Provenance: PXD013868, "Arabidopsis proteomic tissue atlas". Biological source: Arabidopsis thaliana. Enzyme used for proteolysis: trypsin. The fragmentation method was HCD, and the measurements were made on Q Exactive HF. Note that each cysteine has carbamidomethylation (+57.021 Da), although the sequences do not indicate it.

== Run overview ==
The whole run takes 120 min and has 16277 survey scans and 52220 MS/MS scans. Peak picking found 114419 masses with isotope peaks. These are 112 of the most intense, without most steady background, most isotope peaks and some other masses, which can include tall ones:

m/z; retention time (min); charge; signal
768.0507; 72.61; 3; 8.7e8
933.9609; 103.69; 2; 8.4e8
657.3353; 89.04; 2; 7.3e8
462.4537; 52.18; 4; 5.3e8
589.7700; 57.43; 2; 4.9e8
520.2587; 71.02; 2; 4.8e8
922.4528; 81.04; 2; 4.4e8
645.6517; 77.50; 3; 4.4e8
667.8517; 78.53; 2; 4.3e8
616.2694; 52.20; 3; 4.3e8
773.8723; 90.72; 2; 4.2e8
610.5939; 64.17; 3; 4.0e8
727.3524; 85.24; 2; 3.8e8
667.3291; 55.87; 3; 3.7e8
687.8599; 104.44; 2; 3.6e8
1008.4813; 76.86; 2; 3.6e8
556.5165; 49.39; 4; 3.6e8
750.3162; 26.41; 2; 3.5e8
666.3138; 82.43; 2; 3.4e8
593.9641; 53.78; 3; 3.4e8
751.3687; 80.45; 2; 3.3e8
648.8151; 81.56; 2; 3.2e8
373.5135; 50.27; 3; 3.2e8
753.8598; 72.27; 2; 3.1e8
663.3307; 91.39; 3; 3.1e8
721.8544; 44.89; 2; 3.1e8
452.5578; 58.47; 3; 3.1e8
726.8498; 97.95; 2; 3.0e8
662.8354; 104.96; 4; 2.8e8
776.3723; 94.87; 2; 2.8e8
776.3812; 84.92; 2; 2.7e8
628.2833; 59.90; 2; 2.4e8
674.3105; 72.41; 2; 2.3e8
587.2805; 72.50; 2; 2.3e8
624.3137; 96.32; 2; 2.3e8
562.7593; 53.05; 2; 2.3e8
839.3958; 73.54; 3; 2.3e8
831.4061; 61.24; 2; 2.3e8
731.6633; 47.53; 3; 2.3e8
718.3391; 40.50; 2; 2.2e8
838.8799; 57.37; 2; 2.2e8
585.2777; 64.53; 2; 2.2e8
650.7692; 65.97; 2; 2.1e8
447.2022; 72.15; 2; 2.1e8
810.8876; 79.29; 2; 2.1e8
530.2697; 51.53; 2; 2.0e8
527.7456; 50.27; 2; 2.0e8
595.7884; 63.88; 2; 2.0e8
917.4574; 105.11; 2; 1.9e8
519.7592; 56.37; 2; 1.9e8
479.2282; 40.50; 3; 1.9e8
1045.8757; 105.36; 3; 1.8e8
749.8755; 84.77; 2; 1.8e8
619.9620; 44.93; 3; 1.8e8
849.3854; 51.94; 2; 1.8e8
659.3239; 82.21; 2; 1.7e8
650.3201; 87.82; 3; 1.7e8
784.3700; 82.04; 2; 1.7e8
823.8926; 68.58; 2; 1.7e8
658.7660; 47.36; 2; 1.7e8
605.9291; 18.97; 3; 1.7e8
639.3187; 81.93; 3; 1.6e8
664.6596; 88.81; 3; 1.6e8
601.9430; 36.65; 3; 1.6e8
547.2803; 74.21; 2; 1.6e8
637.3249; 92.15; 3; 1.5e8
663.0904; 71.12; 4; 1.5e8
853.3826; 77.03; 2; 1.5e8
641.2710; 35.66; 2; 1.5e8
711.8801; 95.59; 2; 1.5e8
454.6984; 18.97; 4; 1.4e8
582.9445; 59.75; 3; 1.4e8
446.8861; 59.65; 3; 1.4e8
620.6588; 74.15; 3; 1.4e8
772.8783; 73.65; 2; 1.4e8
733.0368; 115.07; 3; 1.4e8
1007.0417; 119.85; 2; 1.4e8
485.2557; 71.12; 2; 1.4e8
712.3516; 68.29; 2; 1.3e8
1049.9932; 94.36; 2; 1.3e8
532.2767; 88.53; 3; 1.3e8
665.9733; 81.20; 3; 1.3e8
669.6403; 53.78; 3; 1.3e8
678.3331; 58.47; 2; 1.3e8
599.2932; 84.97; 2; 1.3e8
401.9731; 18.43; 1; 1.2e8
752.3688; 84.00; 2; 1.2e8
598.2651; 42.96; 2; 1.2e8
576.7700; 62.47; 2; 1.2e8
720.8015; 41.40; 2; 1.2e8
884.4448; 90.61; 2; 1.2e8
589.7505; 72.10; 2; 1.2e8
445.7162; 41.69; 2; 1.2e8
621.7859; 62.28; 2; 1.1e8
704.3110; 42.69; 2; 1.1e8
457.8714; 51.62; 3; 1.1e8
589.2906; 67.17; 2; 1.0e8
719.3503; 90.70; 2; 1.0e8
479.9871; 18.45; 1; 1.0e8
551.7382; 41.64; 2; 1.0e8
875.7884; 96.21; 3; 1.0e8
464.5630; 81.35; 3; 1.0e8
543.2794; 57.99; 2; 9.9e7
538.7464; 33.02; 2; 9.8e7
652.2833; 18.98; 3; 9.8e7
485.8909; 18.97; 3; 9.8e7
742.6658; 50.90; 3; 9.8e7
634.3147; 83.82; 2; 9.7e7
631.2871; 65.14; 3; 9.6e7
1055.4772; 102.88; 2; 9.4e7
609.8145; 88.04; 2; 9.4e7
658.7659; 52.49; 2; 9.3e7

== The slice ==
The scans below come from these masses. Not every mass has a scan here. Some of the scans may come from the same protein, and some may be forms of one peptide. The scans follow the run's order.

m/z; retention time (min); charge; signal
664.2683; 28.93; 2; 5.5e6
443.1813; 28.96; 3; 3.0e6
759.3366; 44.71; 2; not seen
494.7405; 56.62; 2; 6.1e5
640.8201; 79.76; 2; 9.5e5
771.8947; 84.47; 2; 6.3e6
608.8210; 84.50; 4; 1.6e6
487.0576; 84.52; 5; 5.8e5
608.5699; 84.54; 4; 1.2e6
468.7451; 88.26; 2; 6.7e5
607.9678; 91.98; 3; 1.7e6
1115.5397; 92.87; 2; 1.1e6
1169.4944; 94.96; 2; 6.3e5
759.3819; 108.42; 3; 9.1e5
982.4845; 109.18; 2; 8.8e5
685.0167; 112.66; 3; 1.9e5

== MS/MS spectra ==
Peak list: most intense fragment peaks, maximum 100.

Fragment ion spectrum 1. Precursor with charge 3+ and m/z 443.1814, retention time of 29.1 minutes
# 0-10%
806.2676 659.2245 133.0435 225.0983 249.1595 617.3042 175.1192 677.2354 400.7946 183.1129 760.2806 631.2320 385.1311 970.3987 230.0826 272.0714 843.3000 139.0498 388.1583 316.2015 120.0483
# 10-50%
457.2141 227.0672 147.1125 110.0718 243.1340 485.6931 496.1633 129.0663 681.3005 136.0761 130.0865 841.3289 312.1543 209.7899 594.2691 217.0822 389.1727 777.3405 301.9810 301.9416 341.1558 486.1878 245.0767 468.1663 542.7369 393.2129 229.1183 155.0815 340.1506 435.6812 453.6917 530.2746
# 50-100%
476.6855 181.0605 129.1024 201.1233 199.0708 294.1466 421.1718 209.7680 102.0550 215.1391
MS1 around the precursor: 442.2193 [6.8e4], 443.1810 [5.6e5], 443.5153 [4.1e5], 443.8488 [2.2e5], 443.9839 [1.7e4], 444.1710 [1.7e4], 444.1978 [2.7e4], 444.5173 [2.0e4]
Peak identities: y1 +K (147.1125); y2 +M[Oxidation] (294.1466); y3 +Y (457.2141); y4 +H (594.2691); y5 +S (681.3005); y5^2 (341.1558); y6 +C (841.3289); y6^2 (421.1718); y7^2 +E (485.6931); b2 +ED (245.0767); y1-H2O (129.1024); y1-NH3 (130.0865); y3-CH4SO (393.2129); y4-CH4SO (530.2746); y5-CH4SO (617.3042); y6-CH4SO^2 (389.1727); y7-CH4SO^2 (453.6917); y7-H2O^2 (476.6855); b2-H2O (227.0672); b3-H2O (340.1506); a1 (102.0550); a2 (217.0822); internal DL-CO (201.1233); internal LE-CO (215.1391); internal SH (225.0983); internal DL (229.1183); internal LE (243.1340); internal CSH (385.1311); internal SHY (388.1583); H immonium (110.0718); C(cam) immonium (133.0435); Y immonium (136.0761)
Sequences that fit: {"EDLECSHYM[Oxidation]K": "secure"}
Source protein: Methionine aminopeptidase 2A (MAP2A, Q9FV49) (or a close relative)

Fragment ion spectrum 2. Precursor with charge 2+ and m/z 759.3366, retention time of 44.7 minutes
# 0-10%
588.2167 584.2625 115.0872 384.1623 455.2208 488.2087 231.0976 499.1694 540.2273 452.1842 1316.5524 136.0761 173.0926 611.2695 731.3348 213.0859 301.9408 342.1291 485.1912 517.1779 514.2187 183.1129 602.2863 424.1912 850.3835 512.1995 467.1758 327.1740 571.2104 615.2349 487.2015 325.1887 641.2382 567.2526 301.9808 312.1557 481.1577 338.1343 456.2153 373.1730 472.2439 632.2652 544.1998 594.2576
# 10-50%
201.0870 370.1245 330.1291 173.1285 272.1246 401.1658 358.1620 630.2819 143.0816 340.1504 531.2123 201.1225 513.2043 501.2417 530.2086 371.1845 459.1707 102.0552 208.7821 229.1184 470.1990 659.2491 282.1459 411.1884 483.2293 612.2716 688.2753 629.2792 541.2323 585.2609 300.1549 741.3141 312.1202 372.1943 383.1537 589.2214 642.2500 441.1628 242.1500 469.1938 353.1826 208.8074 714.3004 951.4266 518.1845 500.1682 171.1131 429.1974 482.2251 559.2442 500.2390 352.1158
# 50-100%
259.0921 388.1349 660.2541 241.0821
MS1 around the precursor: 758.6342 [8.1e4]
Peak identities: nothing assigned
Sequences that fit: none found

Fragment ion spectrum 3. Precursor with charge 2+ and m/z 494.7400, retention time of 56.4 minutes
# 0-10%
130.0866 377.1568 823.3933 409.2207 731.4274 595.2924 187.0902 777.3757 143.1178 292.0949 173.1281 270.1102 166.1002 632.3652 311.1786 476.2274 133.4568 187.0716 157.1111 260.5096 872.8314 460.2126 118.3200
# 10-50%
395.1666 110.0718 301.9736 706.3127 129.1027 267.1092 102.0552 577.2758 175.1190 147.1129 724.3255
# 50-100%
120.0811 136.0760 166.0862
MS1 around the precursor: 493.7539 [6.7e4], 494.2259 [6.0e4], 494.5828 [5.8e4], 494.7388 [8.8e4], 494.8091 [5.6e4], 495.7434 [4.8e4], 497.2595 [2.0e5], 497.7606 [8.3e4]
Peak identities: nothing assigned
Sequences that fit: unknown

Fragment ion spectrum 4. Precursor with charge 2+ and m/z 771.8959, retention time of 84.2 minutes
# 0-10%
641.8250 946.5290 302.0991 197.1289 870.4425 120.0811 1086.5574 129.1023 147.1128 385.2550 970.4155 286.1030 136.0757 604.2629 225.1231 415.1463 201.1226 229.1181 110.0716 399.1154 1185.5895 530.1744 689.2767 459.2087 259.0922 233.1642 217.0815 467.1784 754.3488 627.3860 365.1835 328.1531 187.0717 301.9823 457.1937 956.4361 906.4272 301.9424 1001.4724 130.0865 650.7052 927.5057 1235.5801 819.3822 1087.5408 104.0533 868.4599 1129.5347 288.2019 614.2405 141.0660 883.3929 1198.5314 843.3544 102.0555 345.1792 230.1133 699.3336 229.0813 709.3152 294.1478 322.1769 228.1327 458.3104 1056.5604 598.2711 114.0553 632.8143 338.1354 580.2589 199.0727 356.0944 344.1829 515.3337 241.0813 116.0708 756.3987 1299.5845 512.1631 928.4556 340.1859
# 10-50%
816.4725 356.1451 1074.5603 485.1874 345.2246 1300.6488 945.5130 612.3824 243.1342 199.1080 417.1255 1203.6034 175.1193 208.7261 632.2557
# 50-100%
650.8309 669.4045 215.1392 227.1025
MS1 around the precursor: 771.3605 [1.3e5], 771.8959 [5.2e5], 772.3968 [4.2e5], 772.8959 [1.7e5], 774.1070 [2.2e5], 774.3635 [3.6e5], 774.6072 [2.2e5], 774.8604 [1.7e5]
Peak identities: y1 +R (175.1193); y2 +I (288.2019); y3 +G (345.2246); y4 +I (458.3104); y5 +G (515.3337); y6 +P (612.3824); y7 +G (669.4045); y8 +F (816.4725); y9 +E (945.5130); y10 +E (1074.5603); y11 +E (1203.6034); y12 +P (1300.6488); y12^2 (650.8309); b2 +EL (243.1342); b3 +P (340.1859); b5 +EE (598.2711); y9-H2O (927.5057); y10-H2O (1056.5604); y11-H2O (1185.5895); y12-H2O^2 (641.8250); b2-H2O (225.1231); b3-H2O (322.1769); b5-H2O (580.2589); a1 (102.0555); a2 (215.1392); internal PE-CO (199.1080); internal PE (227.1025); internal GIG (228.1327); internal EE-H2O (241.0813); internal EE (259.0922); internal PEE-H2O (338.1354); internal PEE (356.1451); internal PEEE (485.1874); internal PEEEF (632.2557); internal PEEEFG (689.2767); F immonium (120.0811)
Sequences that fit: {"ELPEEEFGPGIGIR": "secure"}
Source protein: Arabinosyltransferase XEG113 (XEG113, Q8VXZ5)

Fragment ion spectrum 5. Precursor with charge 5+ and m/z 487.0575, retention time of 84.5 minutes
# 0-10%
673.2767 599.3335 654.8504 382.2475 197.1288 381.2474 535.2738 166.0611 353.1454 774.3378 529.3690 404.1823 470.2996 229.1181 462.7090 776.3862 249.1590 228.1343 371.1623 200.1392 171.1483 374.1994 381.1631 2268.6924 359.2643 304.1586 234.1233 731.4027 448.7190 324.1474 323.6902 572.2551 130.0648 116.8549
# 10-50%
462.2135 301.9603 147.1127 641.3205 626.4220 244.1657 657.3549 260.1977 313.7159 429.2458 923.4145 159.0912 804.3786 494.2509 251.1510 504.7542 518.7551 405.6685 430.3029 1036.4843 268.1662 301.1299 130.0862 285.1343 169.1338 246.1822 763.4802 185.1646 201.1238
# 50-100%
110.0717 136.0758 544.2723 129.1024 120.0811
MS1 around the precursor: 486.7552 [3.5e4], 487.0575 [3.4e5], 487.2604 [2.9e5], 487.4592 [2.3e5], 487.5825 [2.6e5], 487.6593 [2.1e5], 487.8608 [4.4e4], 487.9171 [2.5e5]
Peak identities: y1 +K (147.1127); y2 +V (246.1822); y3 +I (359.2643); y4 +A (430.3029); y5 +V (529.3690); y6 +P (626.4220); y6^2 (313.7159); y7 +H (763.4802); y7^2 (382.2475); y11^2 (599.3335); b2 +IH (251.1510); b4 +FH (535.2738); b7 +WSD (923.4145); b7^2 (462.2135); b8 +I (1036.4843); b8^2 (518.7551); y1-H2O (129.1024); y1-NH3 (130.0862); internal PV-CO (169.1338); internal PV (197.1288); internal DI-CO (201.1238); internal DI (229.1181); internal PVA (268.1662); internal HF (285.1343); internal YH (301.1299); internal PVAI (381.2474); H immonium (110.0717); F immonium (120.0811); Y immonium (136.0758); W immonium (159.0912)
Sequences that fit: {"IHFHWSDIPTGDVYHPVAIVK": "secure"}
Source protein: hypothetical protein (AT9943_LOCUS17359, A0A7G2F7V6)
Likely co-fragmented peptide: HWGIFYIDGQPK/3 at m/z 487.58, with y2 (244.1657); b2 (324.1474); y4 (429.2458); b4 (494.2509); y5 (544.2723); b5 (641.3205); y6 (657.3549); b6 (804.3786)

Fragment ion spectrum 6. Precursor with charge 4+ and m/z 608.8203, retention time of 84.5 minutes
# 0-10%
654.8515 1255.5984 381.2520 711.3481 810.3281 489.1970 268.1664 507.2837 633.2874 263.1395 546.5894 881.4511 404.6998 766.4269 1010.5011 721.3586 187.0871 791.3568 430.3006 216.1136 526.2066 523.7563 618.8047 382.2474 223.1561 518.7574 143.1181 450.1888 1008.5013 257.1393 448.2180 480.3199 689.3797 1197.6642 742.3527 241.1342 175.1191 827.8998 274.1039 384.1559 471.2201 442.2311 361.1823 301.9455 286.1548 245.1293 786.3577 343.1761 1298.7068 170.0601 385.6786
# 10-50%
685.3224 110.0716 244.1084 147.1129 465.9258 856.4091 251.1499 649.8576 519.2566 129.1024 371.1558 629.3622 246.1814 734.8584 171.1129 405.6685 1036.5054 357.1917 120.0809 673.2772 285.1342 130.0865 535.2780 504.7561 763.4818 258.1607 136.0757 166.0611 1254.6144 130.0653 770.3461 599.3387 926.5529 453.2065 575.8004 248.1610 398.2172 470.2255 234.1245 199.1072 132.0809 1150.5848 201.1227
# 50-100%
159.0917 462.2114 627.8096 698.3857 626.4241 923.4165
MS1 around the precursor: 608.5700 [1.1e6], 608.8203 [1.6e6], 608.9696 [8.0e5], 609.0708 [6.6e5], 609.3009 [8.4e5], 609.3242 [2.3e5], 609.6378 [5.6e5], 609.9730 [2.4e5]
Peak identities: y1 +K (147.1129); y2 +V (246.1814); y4 +AI (430.3006); y6 +PV (626.4241); y7 +H (763.4818); y7^2 (382.2474); y8 +Y (926.5529); y11 +GDV (1197.6642); y11^2 (599.3387); y12 +T (1298.7068); y12^2 (649.8576); y13^2 +P (698.3857); y13^3 (465.9258); b2 +IH (251.1499); b3 +F (398.2172); b4 +H (535.2780); b5 +W (721.3586); b5^2 (361.1823); b6^2 +S (404.6998); b7 +D (923.4165); b7^2 (462.2114); b8 +I (1036.5054); b8^2 (518.7574); y1-H2O (129.1024); y1-NH3 (130.0865); y13-H2O^2 (689.3797); y20-H2O^2 (1150.5848); b7-H2O^2 (453.2065); a2 (223.1561); a4 (507.2837); a8 (1008.5013); internal VA-CO (143.1181); internal VA (171.1129); internal PT (199.1072); internal HF-CO (257.1393); internal VY (263.1395); internal PVA (268.1664); internal TGD (274.1039); internal HF (285.1342); internal PTGD (371.1558); internal PVAI (381.2520); internal PTGDV (470.2255); internal PVAIV (480.3199); internal HWSD (526.2066); internal PTGDVY (633.2874); H immonium (110.0716); F immonium (120.0809); Y immonium (136.0757); W immonium (159.0917); b8^2+i (519.2566)
Sequences that fit: {"IHFHWSDIPTGDVYHPVAIVK at M+1": "secure"}
Source protein: hypothetical protein (AT9943_LOCUS17359, A0A7G2F7V6)

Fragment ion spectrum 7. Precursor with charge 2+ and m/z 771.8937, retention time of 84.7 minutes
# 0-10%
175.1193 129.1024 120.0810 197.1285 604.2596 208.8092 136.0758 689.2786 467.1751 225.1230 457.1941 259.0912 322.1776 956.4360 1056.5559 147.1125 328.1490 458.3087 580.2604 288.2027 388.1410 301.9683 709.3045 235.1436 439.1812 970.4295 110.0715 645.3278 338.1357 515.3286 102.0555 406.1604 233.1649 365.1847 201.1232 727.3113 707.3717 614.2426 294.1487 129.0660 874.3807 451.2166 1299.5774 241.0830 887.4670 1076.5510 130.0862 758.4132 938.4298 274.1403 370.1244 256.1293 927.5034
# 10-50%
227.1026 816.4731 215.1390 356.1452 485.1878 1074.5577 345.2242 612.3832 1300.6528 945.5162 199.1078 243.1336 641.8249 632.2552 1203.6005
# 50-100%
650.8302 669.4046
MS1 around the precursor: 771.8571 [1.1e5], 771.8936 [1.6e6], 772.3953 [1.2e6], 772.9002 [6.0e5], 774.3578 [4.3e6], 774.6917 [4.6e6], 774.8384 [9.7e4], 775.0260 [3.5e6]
Same precursor as scan 4. The peaks in common include that scan's y6, y7, y8, y9, y10, y11, y12 and y12^2.
Peak identities: y1 +R (175.1193); y2 +I (288.2027); y3 +G (345.2242); y4 +I (458.3087); y5 +G (515.3286); y6 +P (612.3832); y7 +G (669.4046); y8 +F (816.4731); y9 +E (945.5162); y10 +E (1074.5577); y11 +E (1203.6005); y12 +P (1300.6528); y12^2 (650.8302); y13^2 +L (707.3717); b2 +EL (243.1336); b6 (727.3113); b7 +F (874.3807); y9-H2O (927.5034); y10-H2O (1056.5559); y12-H2O^2 (641.8249); b2-H2O (225.1230); b3-H2O (322.1776); b4-H2O (451.2166); b5-H2O (580.2604); b6-H2O (709.3045); a1 (102.0555); a2 (215.1390); internal PE-CO (199.1078); internal PE (227.1026); internal EE-H2O (241.0830); internal EE (259.0912); internal PEE-H2O (338.1357); internal PEE (356.1452); internal EEF (406.1604); internal PEEE (485.1878); internal PEEEF (632.2552); internal PEEEFG (689.2786); F immonium (120.0810)
Sequences that fit: {"ELPEEEFGPGIGIR": "secure"}
Source protein: Arabinosyltransferase XEG113 (XEG113, Q8VXZ5)

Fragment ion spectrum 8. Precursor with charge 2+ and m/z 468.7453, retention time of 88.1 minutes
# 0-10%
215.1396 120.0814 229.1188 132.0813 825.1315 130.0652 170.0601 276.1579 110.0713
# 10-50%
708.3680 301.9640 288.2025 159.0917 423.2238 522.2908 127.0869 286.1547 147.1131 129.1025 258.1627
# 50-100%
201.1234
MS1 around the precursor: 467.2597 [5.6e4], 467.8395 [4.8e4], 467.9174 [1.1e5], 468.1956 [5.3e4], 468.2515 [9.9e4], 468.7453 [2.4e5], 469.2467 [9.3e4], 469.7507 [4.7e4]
Peak identities: y1 +K (147.1131); y2 +E (276.1579); y3 +F (423.2238); y4 +V (522.2908); y5 +W (708.3680); b2 +DI (229.1188); y1-H2O (129.1025); a2 (201.1234); internal WV-CO (258.1627); internal WV (286.1547); F immonium (120.0814); W immonium (159.0917)
Sequences that fit: {"DIWVFEK": "secure"}
Source protein: Large ribosomal subunit protein mL45 (AT9943_LOCUS20207, A0A7G2FAP4)

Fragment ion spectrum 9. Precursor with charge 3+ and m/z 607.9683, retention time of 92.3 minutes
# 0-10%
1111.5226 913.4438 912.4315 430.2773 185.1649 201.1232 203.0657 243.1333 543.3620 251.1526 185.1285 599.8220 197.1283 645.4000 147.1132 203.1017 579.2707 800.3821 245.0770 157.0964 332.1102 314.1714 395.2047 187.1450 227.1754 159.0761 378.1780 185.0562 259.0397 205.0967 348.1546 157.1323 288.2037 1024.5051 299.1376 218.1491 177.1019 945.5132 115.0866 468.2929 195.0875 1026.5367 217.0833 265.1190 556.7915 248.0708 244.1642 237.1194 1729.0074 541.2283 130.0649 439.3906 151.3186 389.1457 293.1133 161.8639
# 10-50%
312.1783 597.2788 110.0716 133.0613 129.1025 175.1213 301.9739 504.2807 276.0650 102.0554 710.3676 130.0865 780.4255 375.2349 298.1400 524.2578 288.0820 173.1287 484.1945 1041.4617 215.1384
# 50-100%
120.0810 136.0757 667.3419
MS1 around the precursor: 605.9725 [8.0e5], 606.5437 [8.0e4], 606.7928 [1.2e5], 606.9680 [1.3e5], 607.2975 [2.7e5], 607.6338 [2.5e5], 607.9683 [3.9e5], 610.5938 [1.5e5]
Peak identities: y1 +R (175.1213); y2 +H (312.1783); y4 +PN[Deamidated] (524.2578); y6 +EF (800.3821); y7 +L (913.4438); y8 +L (1026.5367); b2 +TT (203.1017); b3-H2O (348.1546); E immonium (102.0554); H immonium (110.0716); F immonium (120.0810); Y immonium (136.0757)
Sequences that fit: {"TTYTDTLLLEFPN[Deamidated]HR": "secure"}
Source protein: hypothetical protein (AT9943_LOCUS17359, A0A7G2F7V6)

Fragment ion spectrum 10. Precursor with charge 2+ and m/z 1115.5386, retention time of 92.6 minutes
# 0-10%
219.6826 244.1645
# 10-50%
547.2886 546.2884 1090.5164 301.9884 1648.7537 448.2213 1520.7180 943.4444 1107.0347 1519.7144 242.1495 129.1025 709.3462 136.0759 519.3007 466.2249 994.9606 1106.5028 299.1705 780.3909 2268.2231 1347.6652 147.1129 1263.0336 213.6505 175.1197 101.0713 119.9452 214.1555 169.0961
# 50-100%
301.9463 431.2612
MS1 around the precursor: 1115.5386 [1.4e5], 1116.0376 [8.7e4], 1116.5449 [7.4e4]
Peak identities: y1 +K (147.1129); y4 +GNL (431.2612); y5 +D (546.2884); y6 +Y (709.3462); y7 +A (780.3909); y8 +Y (943.4444); y9 +F (1090.5164); y12 +SGL (1347.6652); y14 +GD (1519.7144); y15 +E (1648.7537); y19^2 (994.9606); b2 +QL (242.1495); b3 +G (299.1705); y1-H2O (129.1025); b5-NH3 (466.2249); a1 (101.0713); a2 (214.1555); p-NH3^2 (1107.0347); Y immonium (136.0759); y14+i (1520.7180)
Sequences that fit: {"QLGPSVEGDSGLFYAYDGNLK": "secure"}
Source protein: Arabinosyltransferase XEG113 (XEG113, Q8VXZ5)

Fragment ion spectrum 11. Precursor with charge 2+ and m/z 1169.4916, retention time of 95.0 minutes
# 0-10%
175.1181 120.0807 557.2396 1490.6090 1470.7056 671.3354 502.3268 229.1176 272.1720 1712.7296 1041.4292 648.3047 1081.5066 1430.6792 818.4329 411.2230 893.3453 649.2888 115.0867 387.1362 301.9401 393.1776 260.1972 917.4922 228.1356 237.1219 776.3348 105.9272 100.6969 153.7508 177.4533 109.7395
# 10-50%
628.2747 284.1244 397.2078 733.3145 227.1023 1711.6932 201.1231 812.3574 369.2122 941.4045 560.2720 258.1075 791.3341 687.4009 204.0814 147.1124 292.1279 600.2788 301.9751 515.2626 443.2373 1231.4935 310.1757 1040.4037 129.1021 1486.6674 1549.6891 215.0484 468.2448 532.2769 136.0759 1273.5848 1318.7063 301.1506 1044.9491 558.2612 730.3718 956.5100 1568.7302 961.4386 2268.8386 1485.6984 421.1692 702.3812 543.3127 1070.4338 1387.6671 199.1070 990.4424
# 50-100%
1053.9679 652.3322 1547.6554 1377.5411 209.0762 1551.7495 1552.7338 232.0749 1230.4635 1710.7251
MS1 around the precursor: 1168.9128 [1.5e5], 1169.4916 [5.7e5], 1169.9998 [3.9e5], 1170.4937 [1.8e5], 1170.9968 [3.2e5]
Peak identities: y1 +K (147.1124); y2 +Y (310.1757); y3 +T (411.2230); y4 +G (468.2448); y6 +PS (652.3322); y7 +C (812.3574); y8 +E (941.4045); y9 +E (1070.4338); y10 +C (1230.4635); y11 +F (1377.5411); y12 +L (1490.6090); y13 +G (1547.6554); y14 +Y (1710.7251); y18^2 (1053.9679); b2 +AC (232.0749); b6 (628.2747); b7 +Y (791.3341); b9 +GL (961.4386); y1-H2O (129.1021); y18-H2O^2 (1044.9491); a2 (204.0814); a6 (600.2788); internal PE-CO (199.1070); internal PE (227.1023); internal PEG (284.1244); internal PEGL (397.2078); internal PEGLY (560.2720); F immonium (120.0807); Y immonium (136.0759)
Sequences that fit: {"ACPEGLYGLFCEECPSGTYK": "secure"}
Source protein: hypothetical protein (AT9943_LOCUS17359, A0A7G2F7V6)

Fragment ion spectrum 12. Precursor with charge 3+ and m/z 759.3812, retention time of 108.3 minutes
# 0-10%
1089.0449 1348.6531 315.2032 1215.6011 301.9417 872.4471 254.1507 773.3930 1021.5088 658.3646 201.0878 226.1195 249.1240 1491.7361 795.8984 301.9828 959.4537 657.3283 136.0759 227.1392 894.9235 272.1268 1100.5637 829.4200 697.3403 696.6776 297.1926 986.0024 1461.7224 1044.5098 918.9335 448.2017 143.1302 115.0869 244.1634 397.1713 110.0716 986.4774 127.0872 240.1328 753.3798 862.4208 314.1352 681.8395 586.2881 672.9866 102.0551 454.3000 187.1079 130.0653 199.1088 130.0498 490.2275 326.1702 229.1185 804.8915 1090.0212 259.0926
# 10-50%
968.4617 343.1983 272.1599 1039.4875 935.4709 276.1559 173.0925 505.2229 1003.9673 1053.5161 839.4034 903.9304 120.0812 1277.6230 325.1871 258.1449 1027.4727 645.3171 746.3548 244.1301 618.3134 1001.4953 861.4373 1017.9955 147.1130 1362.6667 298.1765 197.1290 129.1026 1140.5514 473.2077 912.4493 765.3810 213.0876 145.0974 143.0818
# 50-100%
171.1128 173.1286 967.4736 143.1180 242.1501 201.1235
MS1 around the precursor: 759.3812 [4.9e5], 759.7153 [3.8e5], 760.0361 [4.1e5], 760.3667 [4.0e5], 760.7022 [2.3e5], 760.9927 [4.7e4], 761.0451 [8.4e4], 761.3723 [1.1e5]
Peak identities: y1 +K (147.1130); y2 +E (276.1559); y4 +GD (448.2017); y5 +G (505.2229); y6 +L (618.3134); y7 +F (765.3810); y8 +F (912.4493); y9 +D (1027.4727); y10 +L (1140.5514); y11 +H (1277.6230); y12 +A (1348.6531); y13 +L (1461.7224); y14^2 +M[Oxidation] (804.8915); y15^2 +L (861.4373); y17^2 +PD (967.4736); y18^2 +T (1017.9955); y19^2 +A (1053.5161); y20^2 +A (1089.0449); b2 +VA (171.1128); b3 +A (242.1501); b4 +T (343.1983); y1-H2O (129.1026); y2-H2O (258.1449); y17-CH4SO^2 (935.4709); y18-CH4SO^2 (986.0024); y19-H2O^2 (1044.5098); b4-H2O (325.1871); a2 (143.1180); a4 (315.2032); p-H2O^3 (753.3798); internal AA-CO (115.0869); internal AA (143.0818); internal AT-CO (145.0974); internal AT (173.0925); internal TP (199.1088); internal DL-CO (201.1235); internal PD (213.0876); internal AAT-H2O (226.1195); internal DL (229.1185); internal AAT (244.1301); internal TPD (314.1352); internal PDL (326.1702); internal PDLM[Oxidation] (473.2077); internal PDLM[Oxidation]L (586.2881); internal PDLM[Oxidation]LA (657.3283); E immonium (102.0551); H immonium (110.0716); F immonium (120.0812)
Sequences that fit: {"VAATPDLM[Oxidation]LAHLDFFLGGDEK": "secure"}
Source protein: hypothetical protein (AT9943_LOCUS17359, A0A7G2F7V6)

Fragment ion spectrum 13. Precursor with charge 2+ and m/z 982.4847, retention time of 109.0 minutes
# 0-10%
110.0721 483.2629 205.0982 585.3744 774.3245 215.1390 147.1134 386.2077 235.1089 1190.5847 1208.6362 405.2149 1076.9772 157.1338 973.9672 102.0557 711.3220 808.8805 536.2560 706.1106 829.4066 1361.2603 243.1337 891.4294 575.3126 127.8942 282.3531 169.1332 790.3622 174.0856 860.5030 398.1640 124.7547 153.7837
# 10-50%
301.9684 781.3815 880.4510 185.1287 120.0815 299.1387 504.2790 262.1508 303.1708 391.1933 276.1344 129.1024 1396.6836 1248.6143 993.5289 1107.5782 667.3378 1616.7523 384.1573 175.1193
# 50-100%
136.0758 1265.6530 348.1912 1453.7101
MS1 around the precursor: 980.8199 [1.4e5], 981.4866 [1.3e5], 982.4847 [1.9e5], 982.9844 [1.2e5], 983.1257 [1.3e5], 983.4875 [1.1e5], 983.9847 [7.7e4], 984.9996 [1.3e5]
Peak identities: y1 +R (175.1193); y2 +S (262.1508); y3 +E (391.1933); y4 +L (504.2790); y5 +Y (667.3378); y6 +N (781.3815); y7 +V (880.4510); y8 +L (993.5289); y9 +N (1107.5782); y10 +T (1208.6362); y11 +G (1265.6530); y12 +M (1396.6836); y13 +G (1453.7101); y14 +Y (1616.7523); y14^2 (808.8805); b2 +LA (185.1287); b3 +Y (348.1912); y11-NH3 (1248.6143); a2 (157.1338); p-NH3^2 (973.9672); internal LE-CO (215.1390); internal AY (235.1089); internal LE (243.1337); internal YYG (384.1573); E immonium (102.0557); Y immonium (136.0758)
Sequences that fit: {"LAYYGMGTNLVNYLESR": "secure"}
Source protein: Protein NRT1/ PTR FAMILY 8.1 (NPF8.1, Q9M390)

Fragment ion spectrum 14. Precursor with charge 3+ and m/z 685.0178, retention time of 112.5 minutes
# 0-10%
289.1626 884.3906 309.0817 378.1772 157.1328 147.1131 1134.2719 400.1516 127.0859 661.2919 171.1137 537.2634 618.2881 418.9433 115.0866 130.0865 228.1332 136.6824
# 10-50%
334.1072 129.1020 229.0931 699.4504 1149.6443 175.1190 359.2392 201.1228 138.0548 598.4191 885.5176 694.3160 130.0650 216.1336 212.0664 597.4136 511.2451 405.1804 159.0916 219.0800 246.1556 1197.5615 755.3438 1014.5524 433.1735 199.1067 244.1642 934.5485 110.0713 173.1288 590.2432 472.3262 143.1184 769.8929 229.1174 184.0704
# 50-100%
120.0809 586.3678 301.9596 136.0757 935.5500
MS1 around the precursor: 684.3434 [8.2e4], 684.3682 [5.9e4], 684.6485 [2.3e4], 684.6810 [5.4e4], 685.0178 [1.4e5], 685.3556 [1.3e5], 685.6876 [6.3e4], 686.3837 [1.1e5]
Peak identities: y1 +R (175.1190); y2 +A (246.1556); y3 +I (359.2392); y4 +L (472.3262); y5 +N (586.3678); y6 +L (699.4504); y8 +DA (885.5176); y9 +E (1014.5524); b2 +SK (216.1336); b5 +YWE (694.3160); b2-NH3 (199.1067); b8-H2O^2 (511.2451); internal PTFED (590.2432); F immonium (120.0809); Y immonium (136.0757); W immonium (159.0916)
Sequences that fit: {"SKYWEPTFEDALNLIAR": "secure"}
Source protein: Citrate synthase 5, mitochondrial (CSY5, Q9M1D3)

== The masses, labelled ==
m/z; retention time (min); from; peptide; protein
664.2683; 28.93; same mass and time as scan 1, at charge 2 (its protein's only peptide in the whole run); EDLECSHYM[Oxidation]K; MAP2A (or a close relative) (rests on one peptide)
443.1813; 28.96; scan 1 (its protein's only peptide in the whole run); EDLECSHYM[Oxidation]K; MAP2A (or a close relative) (rests on one peptide)
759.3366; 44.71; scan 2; not assigned; -
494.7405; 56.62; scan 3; not assigned; -
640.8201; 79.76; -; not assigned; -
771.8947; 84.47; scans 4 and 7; ELPEEEFGPGIGIR; XEG113
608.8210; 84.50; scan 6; IHFHWSDIPTGDVYHPVAIVK at M+1; hypothetical protein (A0A7G2F7V6)
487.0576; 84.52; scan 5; IHFHWSDIPTGDVYHPVAIVK; hypothetical protein (A0A7G2F7V6)
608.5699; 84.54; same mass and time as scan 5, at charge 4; IHFHWSDIPTGDVYHPVAIVK; hypothetical protein (A0A7G2F7V6)
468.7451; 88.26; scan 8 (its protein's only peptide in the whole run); DIWVFEK; Large ribosomal subunit protein mL45 (A0A7G2FAP4) (rests on one peptide)
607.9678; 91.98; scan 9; TTYTDTLLLEFPN[Deamidated]HR; hypothetical protein (A0A7G2F7V6)
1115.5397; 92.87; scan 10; QLGPSVEGDSGLFYAYDGNLK; XEG113
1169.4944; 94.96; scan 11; ACPEGLYGLFCEECPSGTYK; hypothetical protein (A0A7G2F7V6)
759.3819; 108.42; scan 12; VAATPDLM[Oxidation]LAHLDFFLGGDEK; hypothetical protein (A0A7G2F7V6)
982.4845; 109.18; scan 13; LAYYGMGTNLVNYLESR; NPF8.1
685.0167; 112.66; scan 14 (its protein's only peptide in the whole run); SKYWEPTFEDALNLIAR; CSY5 (rests on one peptide)

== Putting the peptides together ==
- Scans 4, 7 and 10: 2 peptides of Arabinosyltransferase XEG113 (XEG113, Q8VXZ5). These scans cover residues 316-336 and 494-507 of its 644 residues.
- Scans 5, 6, 9, 11 and 12: 4 peptides of hypothetical protein (AT9943_LOCUS17359, A0A7G2F7V6). These scans cover residues 403-417, 808-828, 854-873 and 1114-1134 of its 1493 residues.